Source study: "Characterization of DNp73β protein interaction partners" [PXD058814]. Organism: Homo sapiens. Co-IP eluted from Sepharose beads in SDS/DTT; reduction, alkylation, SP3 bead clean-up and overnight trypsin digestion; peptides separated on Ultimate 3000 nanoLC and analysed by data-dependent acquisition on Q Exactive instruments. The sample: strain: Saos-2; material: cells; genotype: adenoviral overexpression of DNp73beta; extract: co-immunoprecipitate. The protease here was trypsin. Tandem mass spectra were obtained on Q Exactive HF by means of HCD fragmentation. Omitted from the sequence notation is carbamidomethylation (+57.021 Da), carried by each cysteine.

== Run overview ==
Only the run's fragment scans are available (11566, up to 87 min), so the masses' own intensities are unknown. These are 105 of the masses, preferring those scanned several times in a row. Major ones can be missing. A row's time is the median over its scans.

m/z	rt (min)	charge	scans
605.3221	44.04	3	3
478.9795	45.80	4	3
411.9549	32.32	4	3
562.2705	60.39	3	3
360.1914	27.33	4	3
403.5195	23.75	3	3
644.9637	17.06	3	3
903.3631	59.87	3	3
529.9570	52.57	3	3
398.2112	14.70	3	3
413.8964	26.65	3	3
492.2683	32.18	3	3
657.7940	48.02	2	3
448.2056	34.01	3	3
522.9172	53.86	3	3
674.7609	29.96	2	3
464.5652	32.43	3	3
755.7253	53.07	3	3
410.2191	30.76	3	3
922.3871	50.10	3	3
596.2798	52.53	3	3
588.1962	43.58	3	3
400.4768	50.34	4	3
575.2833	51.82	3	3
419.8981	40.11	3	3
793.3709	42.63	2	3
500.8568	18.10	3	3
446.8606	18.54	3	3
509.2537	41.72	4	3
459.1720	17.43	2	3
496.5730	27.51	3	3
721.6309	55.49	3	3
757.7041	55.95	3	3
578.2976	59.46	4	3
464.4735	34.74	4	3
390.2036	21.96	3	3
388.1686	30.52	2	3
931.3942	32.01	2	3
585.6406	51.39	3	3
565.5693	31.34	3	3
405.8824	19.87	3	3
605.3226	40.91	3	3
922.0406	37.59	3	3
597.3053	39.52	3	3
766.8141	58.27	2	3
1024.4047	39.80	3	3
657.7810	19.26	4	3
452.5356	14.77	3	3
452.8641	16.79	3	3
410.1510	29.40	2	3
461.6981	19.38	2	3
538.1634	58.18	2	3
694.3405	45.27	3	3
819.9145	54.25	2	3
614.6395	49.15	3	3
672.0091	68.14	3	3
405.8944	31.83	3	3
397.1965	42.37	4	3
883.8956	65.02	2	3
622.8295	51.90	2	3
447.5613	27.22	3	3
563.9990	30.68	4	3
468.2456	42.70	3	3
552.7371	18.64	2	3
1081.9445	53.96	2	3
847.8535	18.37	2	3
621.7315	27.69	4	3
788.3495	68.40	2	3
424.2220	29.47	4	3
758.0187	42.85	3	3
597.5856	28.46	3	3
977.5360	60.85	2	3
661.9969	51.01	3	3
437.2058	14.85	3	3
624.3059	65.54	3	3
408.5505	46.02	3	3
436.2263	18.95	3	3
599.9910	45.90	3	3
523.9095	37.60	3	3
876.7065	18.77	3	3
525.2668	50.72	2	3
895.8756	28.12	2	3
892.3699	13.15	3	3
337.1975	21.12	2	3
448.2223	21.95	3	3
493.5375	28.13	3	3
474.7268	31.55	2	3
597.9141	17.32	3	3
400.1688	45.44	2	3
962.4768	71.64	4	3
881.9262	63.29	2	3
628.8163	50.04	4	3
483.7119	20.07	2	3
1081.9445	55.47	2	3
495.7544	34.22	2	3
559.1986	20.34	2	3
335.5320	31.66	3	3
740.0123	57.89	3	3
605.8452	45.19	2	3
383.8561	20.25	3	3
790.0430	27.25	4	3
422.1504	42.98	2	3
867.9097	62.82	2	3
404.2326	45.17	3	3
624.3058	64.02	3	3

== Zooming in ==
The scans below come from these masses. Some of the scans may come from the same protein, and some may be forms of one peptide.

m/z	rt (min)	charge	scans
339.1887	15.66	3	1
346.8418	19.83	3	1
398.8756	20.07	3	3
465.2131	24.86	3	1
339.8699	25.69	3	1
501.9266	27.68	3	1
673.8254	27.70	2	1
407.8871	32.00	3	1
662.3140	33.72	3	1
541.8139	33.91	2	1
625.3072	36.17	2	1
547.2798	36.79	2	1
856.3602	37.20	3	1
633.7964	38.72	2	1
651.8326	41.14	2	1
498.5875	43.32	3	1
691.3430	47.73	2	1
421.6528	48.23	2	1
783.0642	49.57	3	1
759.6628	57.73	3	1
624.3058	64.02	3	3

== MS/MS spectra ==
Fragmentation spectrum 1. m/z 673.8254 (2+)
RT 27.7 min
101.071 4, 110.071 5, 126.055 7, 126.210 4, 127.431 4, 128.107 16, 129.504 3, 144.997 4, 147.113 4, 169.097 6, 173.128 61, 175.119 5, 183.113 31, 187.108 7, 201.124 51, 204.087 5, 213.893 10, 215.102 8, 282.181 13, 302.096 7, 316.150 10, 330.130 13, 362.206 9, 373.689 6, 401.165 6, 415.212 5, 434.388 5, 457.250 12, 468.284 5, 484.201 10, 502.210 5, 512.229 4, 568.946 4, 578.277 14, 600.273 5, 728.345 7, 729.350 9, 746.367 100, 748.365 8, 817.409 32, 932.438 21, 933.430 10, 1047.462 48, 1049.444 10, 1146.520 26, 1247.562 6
Hits:
1. VTVDDAPASENTK (very strong)
Fragment ions:
mz,ion
147.113,y1
362.206,y3
578.277,y5
746.367,y7
373.689,y7++
817.409,y8
932.438,y9
1047.462,y10
1146.520,y11
1247.562,y12
201.124,b2
415.212,b4
316.150,y6-H2O++
728.345,y7-H2O
729.350,y7-NH3
183.113,b2-H2O
282.181,b3-H2O
512.229,b5-H2O
173.128,a2
169.097,AP internal
187.108,VD-CO internal
215.102,VD internal
302.096,DDA internal
330.130,VDD internal
401.165,VDDA internal

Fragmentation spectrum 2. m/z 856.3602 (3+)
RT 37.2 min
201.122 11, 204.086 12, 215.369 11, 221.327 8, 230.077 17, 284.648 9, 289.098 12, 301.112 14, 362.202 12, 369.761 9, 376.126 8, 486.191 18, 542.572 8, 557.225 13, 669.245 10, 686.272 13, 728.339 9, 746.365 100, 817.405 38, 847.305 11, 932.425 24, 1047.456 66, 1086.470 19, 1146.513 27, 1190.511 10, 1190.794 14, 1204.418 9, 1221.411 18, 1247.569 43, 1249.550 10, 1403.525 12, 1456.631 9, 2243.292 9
Against scan 1, the neutral mass is about 1220.42 Da heavier. The peaks in common include scan 1's y3, y7, y8, y9, y10, y11 and y12.
Hits:
1. NDAGQAECSCQVTVDDAPASENTK (very strong)
Fragment ions:
mz,ion
362.202,y3
746.365,y7
817.405,y8
932.425,y9
1047.456,y10
1146.513,y11
1247.569,y12
230.077,b2
301.112,b3
486.191,b5
557.225,b6
686.272,b7
1221.411,b11
669.245,b7-NH3
1403.525,b13-H2O
201.122,VT internal
376.126,SCQ internal

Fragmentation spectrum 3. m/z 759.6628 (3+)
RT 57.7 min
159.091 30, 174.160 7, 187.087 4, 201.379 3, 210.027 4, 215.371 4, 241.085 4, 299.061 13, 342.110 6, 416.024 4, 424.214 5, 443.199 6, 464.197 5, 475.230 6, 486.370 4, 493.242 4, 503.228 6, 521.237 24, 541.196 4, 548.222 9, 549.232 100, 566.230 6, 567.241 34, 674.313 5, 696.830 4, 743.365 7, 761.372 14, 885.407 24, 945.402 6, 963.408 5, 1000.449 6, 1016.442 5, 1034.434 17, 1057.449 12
Hits:
1. KMDIDDGTSAWGDPNSYNYK (strong)
Fragment ions:
mz,ion
424.214,y3
674.313,y5
885.407,y7
1000.449,y8
1057.449,y9
963.408,b9
1034.434,b10
945.402,b9-H2O
1016.442,b10-H2O
159.091,W immonium

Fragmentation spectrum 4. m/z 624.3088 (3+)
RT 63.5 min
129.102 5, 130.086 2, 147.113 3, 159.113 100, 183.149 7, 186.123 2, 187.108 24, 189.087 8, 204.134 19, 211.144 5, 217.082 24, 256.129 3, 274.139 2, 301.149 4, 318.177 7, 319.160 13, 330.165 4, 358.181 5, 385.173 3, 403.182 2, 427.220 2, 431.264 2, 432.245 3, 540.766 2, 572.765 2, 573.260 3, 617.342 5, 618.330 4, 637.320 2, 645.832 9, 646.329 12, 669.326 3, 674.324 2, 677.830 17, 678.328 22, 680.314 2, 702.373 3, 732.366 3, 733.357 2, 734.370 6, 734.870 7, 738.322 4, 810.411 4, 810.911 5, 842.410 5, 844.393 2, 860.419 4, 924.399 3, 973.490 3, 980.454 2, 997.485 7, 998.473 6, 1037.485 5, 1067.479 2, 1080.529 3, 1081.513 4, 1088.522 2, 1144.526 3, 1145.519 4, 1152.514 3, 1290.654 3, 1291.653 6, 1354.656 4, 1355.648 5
Hits: unknown
Part of the spectrum fits: SVSELPIM[Oxidation]HQDWLNGK, 3+, precursor 623.98. Ions: y1 147.113, b2 187.108, y2 204.134, b3 274.139, y3 318.177, b4 403.182, y4 431.264, y5 617.342, y6 732.366, y8 997.485, y9 1144.526, y11 1354.656

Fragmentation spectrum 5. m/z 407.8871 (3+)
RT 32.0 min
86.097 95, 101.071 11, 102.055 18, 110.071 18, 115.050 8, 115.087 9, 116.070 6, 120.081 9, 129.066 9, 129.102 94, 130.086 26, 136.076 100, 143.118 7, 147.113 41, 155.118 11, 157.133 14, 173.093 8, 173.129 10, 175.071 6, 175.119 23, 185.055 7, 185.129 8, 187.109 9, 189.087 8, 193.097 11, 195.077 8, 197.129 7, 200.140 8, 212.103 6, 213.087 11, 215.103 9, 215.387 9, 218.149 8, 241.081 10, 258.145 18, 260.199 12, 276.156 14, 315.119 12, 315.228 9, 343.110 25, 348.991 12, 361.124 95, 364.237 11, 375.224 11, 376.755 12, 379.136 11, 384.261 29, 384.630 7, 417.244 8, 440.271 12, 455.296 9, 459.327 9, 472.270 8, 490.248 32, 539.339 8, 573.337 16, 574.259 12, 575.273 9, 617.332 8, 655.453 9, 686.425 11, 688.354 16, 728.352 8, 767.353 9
Hits:
1. KALAAGGYDVEK (very strong)
Fragment ions:
mz,ion
147.113,y1
276.156,y2
375.224,y3
490.248,y4
767.353,y7
200.140,b2
384.261,b4
455.296,b5
129.102,y1-H2O
130.086,y1-NH3
258.145,y2-H2O
86.097,L/I immonium
102.055,E immonium
136.076,Y immonium

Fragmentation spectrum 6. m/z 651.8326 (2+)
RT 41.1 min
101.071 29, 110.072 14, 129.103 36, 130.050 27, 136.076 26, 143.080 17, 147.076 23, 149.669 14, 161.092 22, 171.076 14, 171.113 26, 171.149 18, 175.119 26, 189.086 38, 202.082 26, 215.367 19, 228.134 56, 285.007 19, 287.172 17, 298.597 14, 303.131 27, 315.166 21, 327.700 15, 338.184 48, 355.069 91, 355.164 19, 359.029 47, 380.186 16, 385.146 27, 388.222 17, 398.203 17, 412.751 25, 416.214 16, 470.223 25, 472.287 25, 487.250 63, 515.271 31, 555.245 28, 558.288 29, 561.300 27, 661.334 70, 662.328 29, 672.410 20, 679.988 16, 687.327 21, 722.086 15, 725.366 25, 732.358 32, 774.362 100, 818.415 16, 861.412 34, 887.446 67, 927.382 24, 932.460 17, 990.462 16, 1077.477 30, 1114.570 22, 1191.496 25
Hits:
1. TSGGLLSEAPNEK (very strong)
Fragment ions:
mz,ion
487.250,y4
558.288,y5
687.327,y6
774.362,y7
887.446,y8
1114.570,y11
189.086,b2
303.131,b4
416.214,b5
129.103,y1-H2O
470.223,y4-NH3
171.076,b2-H2O
398.203,b5-H2O
161.092,a2
202.082,SGG internal
228.134,GGL internal
315.166,SGGL internal

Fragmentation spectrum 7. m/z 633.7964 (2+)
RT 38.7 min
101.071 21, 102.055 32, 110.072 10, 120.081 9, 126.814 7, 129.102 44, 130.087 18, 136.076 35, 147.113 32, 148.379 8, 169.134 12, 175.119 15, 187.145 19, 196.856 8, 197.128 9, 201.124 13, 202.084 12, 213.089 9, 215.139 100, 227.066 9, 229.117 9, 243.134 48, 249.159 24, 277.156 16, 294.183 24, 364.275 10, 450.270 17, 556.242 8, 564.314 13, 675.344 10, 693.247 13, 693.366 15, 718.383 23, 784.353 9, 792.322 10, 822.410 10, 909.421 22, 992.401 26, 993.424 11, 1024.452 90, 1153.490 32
Hits:
1. IEDSEENGVFK (very strong)
Fragment ions:
mz,ion
147.113,y1
294.183,y2
450.270,y4
564.314,y5
693.366,y6
822.410,y7
909.421,y8
1024.452,y9
1153.490,y10
243.134,b2
129.102,y1-H2O
130.087,y1-NH3
277.156,y2-NH3
675.344,y6-H2O
215.139,a2
102.055,E immonium
120.081,F immonium

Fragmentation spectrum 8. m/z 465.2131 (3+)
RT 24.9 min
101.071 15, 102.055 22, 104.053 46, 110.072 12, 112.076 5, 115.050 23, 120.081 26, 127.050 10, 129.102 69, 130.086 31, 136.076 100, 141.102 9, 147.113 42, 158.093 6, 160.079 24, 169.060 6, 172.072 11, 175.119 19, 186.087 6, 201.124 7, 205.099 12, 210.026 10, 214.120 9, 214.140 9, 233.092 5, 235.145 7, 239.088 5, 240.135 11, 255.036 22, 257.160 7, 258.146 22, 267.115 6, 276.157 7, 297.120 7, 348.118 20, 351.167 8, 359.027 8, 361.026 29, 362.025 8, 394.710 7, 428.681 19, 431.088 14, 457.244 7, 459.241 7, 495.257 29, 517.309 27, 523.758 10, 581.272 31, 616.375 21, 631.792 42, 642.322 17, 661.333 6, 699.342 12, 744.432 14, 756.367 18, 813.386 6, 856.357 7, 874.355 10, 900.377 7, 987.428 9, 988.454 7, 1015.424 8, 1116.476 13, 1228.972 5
Hits:
1. MTDEERNELEK (very strong)
Fragment ions:
mz,ion
147.113,y1
276.157,y2
394.710,y6++
459.241,y7++
523.758,y8++
581.272,y9++
631.792,y10++
233.092,b2
348.118,b3
129.102,y1-H2O
130.086,y1-NH3
258.146,y2-H2O
205.099,a2
102.055,E immonium
104.053,M immonium

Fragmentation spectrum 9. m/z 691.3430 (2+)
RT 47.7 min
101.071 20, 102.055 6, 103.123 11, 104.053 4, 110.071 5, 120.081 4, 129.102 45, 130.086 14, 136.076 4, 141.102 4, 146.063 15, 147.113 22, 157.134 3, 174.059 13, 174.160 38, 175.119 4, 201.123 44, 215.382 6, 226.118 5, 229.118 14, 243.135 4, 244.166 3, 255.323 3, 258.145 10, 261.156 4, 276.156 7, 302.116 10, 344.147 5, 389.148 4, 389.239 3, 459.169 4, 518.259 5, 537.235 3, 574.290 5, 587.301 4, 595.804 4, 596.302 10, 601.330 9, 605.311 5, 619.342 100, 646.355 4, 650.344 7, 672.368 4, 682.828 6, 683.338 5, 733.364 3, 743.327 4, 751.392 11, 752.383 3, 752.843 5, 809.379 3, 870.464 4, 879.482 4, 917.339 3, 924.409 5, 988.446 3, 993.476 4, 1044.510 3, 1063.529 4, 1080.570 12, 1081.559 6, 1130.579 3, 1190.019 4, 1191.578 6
Hits:
1. [Acetyl]-MQSNKTFNLEK (very strong)
Fragment ions:
mz,ion
147.113,y1
276.156,y2
389.239,y3
650.344,y5
751.392,y6
879.482,y7
1080.570,y9
174.059,b1
302.116,b2
389.148,b3
129.102,y1-H2O
130.086,y1-NH3
258.145,y2-H2O
1063.529,y9-NH3
1191.578,y10-NH3
595.804,y10-H2O++
596.302,y10-NH3++
146.063,a1
682.828,prec-NH3++
101.071,Q immonium
102.055,E immonium
104.053,M immonium
120.081,F immonium
Probably mixed in: DLDDIEDENEQLKQENK, 3+, precursor 692.32. Ions: b2 229.118, y2 261.156, b3 344.147, b4 459.169, y4 518.259, y5 646.355, y9 1130.579

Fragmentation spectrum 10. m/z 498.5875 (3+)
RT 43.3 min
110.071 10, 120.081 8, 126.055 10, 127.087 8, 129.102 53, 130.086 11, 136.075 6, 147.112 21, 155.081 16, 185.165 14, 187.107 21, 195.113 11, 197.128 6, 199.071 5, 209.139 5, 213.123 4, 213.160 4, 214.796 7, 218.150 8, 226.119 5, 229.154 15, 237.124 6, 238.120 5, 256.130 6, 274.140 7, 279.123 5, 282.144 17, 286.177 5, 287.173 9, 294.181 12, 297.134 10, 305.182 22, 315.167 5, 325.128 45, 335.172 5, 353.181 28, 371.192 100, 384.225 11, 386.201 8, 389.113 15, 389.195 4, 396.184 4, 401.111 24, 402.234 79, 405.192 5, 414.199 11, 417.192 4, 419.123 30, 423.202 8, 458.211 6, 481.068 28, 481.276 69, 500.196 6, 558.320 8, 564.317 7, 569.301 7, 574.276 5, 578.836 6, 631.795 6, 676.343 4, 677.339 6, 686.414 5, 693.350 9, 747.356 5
Relative to scan 7, the neutral mass is about 227.16 Da heavier. Shared peaks include scan 7's y1, y2, y5 and y6.
Hits:
1. VKIEDSEENGVFK (strong)
Fragment ions:
mz,ion
147.112,y1
294.181,y2
197.128,y3++
564.317,y5
693.350,y6
129.102,y1-H2O
130.086,y1-NH3
120.081,F immonium

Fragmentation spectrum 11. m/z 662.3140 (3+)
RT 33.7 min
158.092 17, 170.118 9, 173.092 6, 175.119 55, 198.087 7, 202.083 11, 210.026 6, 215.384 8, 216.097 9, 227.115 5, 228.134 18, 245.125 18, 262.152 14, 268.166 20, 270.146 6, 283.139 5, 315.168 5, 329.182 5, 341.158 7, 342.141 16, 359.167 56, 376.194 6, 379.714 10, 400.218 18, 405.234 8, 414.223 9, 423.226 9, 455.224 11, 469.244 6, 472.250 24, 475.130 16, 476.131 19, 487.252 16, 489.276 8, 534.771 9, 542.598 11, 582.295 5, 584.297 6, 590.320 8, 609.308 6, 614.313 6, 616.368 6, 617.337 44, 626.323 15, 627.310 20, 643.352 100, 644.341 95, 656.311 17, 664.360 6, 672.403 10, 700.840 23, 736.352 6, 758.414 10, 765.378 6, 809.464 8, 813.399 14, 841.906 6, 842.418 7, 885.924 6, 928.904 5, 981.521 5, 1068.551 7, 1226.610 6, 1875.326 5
Hits:
1. QSSGPGASSGTSGDHGELVVR (very strong)
Fragment ions:
mz,ion
175.119,y1
672.403,y6
809.464,y7
405.234,y7++
1068.551,y10
534.771,y10++
1226.610,y12
700.840,y14++
736.352,y15++
813.399,y17++
841.906,y18++
216.097,b2
158.092,y1-NH3
198.087,b2-H2O
342.141,b4-H2O
656.311,prec-H2O+++
283.139,GPGA internal

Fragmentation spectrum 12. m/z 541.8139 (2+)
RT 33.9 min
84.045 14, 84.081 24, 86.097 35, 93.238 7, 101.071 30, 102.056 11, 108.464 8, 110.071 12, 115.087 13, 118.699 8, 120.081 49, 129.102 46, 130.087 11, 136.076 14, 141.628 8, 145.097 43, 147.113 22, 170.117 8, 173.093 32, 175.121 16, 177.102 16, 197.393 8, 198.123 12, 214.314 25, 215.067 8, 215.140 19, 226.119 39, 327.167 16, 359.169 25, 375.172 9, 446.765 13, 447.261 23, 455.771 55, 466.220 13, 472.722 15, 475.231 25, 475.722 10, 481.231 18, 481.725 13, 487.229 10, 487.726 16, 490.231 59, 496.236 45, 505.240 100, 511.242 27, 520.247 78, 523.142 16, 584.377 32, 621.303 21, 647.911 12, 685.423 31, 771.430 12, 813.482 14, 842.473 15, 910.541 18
Hits:
1. TAPQTPVLQK (very strong)
Fragment ions:
mz,ion
147.113,y1
584.377,y5
685.423,y6
813.482,y7
910.541,y8
455.771,y8++
173.093,b2
129.102,y1-H2O
130.087,y1-NH3
446.765,y8-H2O++
447.261,y8-NH3++
145.097,a2
327.167,PQT internal
84.045,Q-NH3 immonium
84.081,K-NH3 immonium
86.097,L/I immonium
101.071,Q immonium

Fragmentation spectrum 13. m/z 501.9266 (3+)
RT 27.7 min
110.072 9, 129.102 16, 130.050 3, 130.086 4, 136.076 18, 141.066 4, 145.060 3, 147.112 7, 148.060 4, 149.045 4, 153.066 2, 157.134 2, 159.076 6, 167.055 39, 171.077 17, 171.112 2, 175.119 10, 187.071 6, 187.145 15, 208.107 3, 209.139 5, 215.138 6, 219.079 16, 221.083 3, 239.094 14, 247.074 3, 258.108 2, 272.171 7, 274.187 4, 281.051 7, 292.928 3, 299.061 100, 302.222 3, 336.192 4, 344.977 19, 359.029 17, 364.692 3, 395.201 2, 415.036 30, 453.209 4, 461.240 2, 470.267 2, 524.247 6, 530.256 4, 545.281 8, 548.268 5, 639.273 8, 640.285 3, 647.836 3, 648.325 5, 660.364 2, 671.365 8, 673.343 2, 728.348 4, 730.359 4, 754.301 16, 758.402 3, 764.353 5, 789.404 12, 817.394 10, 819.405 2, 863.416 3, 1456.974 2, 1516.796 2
Hits:
1. KSSTGSPTSPLNAEK (strong)
Fragment ions:
mz,ion
147.112,y1
671.365,y6
336.192,y6++
758.402,y7
461.240,b5
548.268,b6
129.102,y1-H2O
130.086,y1-NH3
530.256,b6-H2O
728.348,b8-H2O

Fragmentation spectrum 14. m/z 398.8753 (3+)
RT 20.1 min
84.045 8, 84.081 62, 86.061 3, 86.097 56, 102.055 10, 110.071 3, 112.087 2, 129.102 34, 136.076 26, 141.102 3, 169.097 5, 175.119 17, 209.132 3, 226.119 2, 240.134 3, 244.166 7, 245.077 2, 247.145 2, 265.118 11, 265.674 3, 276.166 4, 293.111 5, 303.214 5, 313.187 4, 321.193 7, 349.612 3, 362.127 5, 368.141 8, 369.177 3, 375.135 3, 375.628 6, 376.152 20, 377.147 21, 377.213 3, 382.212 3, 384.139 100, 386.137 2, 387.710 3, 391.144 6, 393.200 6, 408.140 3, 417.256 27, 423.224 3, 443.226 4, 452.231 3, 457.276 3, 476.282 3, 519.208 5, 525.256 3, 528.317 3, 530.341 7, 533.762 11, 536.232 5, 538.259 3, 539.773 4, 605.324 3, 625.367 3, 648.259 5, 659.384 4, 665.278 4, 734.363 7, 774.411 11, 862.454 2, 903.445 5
Hits:
1. KYEDEINKR (very strong)
Fragment ions:
mz,ion
175.119,y1
303.214,y2
417.256,y3
209.132,y3++
530.341,y4
265.674,y4++
659.384,y5
774.411,y6
387.710,y6++
903.445,y7
452.231,y7++
533.762,y8++
536.232,b4
665.278,b5
321.193,y5-H2O++
443.226,y7-H2O++
519.208,b4-NH3
393.200,prec-NH3+++
408.140,YED internal
84.045,E-H2O immonium
84.081,K-NH3 immonium
86.097,L/I immonium
102.055,E immonium
112.087,R-NH3 immonium
136.076,Y immonium

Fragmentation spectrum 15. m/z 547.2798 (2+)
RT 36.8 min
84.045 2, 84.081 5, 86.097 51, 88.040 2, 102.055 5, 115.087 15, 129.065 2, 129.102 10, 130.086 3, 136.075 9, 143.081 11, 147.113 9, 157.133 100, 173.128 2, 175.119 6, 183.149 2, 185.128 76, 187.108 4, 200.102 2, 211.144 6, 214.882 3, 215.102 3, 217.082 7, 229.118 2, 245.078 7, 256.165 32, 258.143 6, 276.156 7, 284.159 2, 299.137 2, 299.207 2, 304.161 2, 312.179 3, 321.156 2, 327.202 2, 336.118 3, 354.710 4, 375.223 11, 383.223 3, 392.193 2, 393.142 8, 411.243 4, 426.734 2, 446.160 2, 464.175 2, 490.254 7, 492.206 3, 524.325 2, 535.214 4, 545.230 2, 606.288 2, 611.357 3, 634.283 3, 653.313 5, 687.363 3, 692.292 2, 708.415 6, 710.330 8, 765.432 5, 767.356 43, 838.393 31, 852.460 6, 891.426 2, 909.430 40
Compared with scan 5, the neutral mass is about 128.09 Da lighter. Shared peaks include scan 5's y1, y2, y3, y4 and y7. Shifted by that mass: scan 5's b4 to 256.165 (b3 here), b5 to 327.202 (b4 here).
Hits:
1. ALAAGGYDVEK (very strong)
Fragment ions:
mz,ion
147.113,y1
276.156,y2
375.223,y3
490.254,y4
653.313,y5
710.330,y6
767.356,y7
838.393,y8
909.430,y9
185.128,b2
256.165,b3
327.202,b4
129.102,y1-H2O
130.086,y1-NH3
258.143,y2-H2O
891.426,y9-H2O
157.133,a2
299.207,a4
115.087,AA-CO internal
129.065,AG internal
143.081,AA internal
187.108,DV-CO internal
200.102,AAG internal
215.102,DV internal
229.118,VE internal
336.118,GYD internal
393.142,GGYD internal
84.045,E-H2O immonium
84.081,K-NH3 immonium
86.097,L/I immonium
88.040,D immonium
102.055,E immonium
136.075,Y immonium

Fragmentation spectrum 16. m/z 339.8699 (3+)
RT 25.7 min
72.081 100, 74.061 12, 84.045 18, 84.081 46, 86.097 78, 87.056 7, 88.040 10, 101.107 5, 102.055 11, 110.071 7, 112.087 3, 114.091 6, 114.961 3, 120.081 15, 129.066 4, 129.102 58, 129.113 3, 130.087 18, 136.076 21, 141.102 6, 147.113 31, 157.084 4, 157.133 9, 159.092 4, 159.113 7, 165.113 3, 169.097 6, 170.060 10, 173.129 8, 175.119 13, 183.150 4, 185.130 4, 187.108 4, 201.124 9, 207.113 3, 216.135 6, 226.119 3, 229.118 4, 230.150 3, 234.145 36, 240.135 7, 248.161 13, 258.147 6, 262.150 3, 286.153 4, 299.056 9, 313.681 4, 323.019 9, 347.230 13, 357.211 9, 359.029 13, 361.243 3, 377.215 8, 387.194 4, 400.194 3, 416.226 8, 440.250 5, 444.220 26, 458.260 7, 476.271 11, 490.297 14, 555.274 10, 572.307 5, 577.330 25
Hits:
1. KEVTNVISK (very strong)
Fragment ions:
mz,ion
147.113,y1
74.061,y1++
234.145,y2
347.230,y3
258.147,b2
357.211,b3
458.260,b4
572.307,b5
129.102,y1-H2O
130.087,y1-NH3
216.135,y2-H2O
165.113,y3-H2O++
240.135,b2-H2O
440.250,b4-H2O
555.274,b5-NH3
101.107,a1
230.150,a2
173.129,VT-CO internal
201.124,VT internal
229.118,EV internal
72.081,V immonium
84.045,E-H2O immonium
84.081,K-NH3 immonium
86.097,L/I immonium
87.056,N immonium
102.055,E immonium

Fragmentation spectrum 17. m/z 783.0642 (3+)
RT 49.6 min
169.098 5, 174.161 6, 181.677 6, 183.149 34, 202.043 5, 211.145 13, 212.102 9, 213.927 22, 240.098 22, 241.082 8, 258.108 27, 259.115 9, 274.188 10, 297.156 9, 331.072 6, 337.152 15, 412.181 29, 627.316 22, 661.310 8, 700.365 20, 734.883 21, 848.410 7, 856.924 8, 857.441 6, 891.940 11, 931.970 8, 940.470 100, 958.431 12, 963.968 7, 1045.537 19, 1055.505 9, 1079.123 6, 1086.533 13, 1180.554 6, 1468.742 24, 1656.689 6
Hits:
1. EQPLPAQDPVSVKEEPEAEVR (strong)
Fragment ions:
mz,ion
274.188,y2
700.365,y6
958.431,y8
1086.533,y9
1468.742,y13
734.883,y13++
891.940,y16++
940.470,y17++
1045.537,y19++
258.108,b2
931.970,y17-NH3++
240.098,b2-H2O
241.082,b2-NH3
337.152,b3-H2O
963.968,b18-H2O++
169.098,PA internal
183.149,PL-CO internal
211.145,PL internal
297.156,PAQ internal
412.181,PAQD internal

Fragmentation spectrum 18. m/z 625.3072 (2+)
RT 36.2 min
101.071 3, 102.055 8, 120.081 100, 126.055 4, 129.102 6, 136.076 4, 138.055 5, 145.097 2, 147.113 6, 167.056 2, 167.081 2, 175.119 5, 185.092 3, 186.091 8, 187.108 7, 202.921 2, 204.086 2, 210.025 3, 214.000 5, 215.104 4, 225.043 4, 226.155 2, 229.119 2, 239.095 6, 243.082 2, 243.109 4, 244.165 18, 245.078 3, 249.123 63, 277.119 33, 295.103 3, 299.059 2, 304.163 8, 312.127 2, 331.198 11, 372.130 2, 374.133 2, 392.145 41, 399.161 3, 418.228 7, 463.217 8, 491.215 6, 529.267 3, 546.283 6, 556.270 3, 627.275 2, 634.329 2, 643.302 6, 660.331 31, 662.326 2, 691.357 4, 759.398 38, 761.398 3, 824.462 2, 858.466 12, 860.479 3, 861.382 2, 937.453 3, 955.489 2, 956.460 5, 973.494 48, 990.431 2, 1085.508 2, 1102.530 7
Hits:
1. FEDVVNQSSPK (very strong)
Fragment ions:
mz,ion
147.113,y1
244.165,y2
331.198,y3
418.228,y4
546.283,y5
660.331,y6
759.398,y7
858.466,y8
973.494,y9
1102.530,y10
277.119,b2
392.145,b3
491.215,b4
129.102,y1-H2O
226.155,y2-H2O
643.302,y6-NH3
955.489,y9-H2O
956.460,y9-NH3
374.133,b3-H2O
249.123,a2
463.217,a4
167.081,SP-H2O internal
185.092,SP internal
187.108,DV-CO internal
215.104,DV internal
243.109,NQ internal
245.078,ED internal
101.071,Q immonium
102.055,E immonium
120.081,F immonium

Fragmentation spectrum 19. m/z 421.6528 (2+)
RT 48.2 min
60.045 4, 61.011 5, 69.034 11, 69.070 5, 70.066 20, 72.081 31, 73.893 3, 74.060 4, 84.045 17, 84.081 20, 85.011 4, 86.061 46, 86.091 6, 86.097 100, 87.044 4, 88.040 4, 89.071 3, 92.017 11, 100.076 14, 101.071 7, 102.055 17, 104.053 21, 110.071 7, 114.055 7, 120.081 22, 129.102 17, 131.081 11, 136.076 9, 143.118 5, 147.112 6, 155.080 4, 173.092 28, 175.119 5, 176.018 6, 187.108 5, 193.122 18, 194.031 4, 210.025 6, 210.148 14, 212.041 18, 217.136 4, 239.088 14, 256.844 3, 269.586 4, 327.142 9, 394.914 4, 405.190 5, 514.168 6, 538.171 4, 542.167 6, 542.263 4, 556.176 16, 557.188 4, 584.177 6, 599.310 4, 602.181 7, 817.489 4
Hits: no confident match

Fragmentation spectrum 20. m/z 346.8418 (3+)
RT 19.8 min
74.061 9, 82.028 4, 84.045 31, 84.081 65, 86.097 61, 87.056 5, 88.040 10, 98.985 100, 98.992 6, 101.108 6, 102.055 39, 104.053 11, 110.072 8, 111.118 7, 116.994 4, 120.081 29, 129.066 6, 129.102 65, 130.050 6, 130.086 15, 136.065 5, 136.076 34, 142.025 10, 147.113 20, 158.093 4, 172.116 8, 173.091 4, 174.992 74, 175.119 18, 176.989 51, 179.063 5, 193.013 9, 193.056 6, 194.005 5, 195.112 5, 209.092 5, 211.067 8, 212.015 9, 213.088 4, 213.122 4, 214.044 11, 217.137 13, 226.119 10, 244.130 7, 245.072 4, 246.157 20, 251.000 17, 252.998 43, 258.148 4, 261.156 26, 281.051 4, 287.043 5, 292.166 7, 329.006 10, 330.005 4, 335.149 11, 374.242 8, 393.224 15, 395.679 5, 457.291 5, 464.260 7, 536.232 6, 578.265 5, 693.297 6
Compared with scan 14, the neutral mass is about 156.10 Da lighter. Recurring here: that scan's b4. Moved by the same mass: that scan's y2 to 147.113 (y1 here), y3 to 261.156 (y2 here), y4 to 374.242 (y3 here).
Hits:
1. KYEDEINK (very strong)
Fragment ions:
mz,ion
147.113,y1
74.061,y1++
261.156,y2
374.242,y3
292.166,b2
536.232,b4
129.102,y1-H2O
130.086,y1-NH3
244.130,y2-NH3
101.108,a1
84.045,E-H2O immonium
84.081,K-NH3 immonium
86.097,L/I immonium
87.056,N immonium
88.040,D immonium
102.055,E immonium
136.076,Y immonium

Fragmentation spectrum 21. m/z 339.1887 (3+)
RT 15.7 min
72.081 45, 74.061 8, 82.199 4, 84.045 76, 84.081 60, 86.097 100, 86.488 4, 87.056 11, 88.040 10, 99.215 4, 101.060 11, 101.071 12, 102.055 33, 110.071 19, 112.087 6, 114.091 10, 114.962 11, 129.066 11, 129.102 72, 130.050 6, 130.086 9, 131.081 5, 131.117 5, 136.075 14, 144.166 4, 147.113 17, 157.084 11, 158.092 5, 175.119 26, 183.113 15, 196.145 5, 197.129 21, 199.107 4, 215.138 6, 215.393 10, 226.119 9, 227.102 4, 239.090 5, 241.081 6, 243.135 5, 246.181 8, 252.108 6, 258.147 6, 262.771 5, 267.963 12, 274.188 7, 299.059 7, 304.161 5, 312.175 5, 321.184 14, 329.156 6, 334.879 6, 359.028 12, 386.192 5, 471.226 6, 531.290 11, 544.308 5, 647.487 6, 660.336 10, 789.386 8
Hits:
1. ILEENNRK (strong)
Fragment ions:
mz,ion
147.113,y1
74.061,y1++
531.290,y4
660.336,y5
789.386,y6
129.102,y1-H2O
130.086,y1-NH3
386.192,y6-H2O++
84.045,E-H2O immonium
84.081,K-NH3 immonium
86.097,L/I immonium
87.056,N immonium
102.055,E immonium
112.087,R-NH3 immonium

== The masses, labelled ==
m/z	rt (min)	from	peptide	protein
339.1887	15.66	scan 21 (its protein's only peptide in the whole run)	ILEENNRK	ARGLU1 (rests on one peptide)
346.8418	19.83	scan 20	KYEDEINK	KRT1 (or a close relative), a contaminant
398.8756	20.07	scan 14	KYEDEINKR	KRT1 (or a close relative), a contaminant
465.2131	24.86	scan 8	MTDEERNELEK	DST
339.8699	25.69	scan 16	KEVTNVISK	MYLK
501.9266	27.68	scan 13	KSSTGSPTSPLNAEK	MYLK
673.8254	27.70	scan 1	VTVDDAPASENTK	MYLK
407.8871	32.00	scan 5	KALAAGGYDVEK	H1-5
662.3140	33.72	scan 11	QSSGPGASSGTSGDHGELVVR	a variant or close relative of EEF1D
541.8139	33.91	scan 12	TAPQTPVLQK	MYLK
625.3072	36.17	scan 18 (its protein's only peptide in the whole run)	FEDVVNQSSPK	TIAL1 (rests on one peptide)
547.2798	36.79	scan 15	ALAAGGYDVEK	H1-5
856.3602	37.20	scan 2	NDAGQAECSCQVTVDDAPASENTK	MYLK
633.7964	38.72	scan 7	IEDSEENGVFK	IBSP
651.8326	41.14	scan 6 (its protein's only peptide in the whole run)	TSGGLLSEAPNEK	NOP53 (rests on one peptide)
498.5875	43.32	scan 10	VKIEDSEENGVFK	IBSP
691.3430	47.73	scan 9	[Acetyl]-MQSNKTFNLEK	NONO
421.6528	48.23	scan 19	unknown	-
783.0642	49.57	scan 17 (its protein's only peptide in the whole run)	EQPLPAQDPVSVKEEPEAEVR	DLX3 (rests on one peptide)
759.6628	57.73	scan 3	KMDIDDGTSAWGDPNSYNYK	TNRC6B
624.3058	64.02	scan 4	unknown	-

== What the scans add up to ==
- Scans 1, 2, 12, 13 and 16: 5 peptides of Myosin light chain kinase, smooth muscle (MYLK, Q15746). These scans cover residues 273-281, 331-340, 1174-1197 and 1771-1785 of its 1914 residues.
- Scans 5 and 15: 2 peptides of Histone H1.5 (H1-5, P16401). These scans cover residues 67-78 of its 226 residues.
- Scans 7 and 10: 2 peptides of Integrin-binding sialoprotein (IBSP, P21815). These scans cover residues 26-38 of its 317 residues.
- Scans 14 and 20: 2 peptides of Keratin, type II cytoskeletal 1 (KRT1, P04264), a common contaminant. These scans cover residues 269-277 of its 644 residues. Each could also come from a close relative.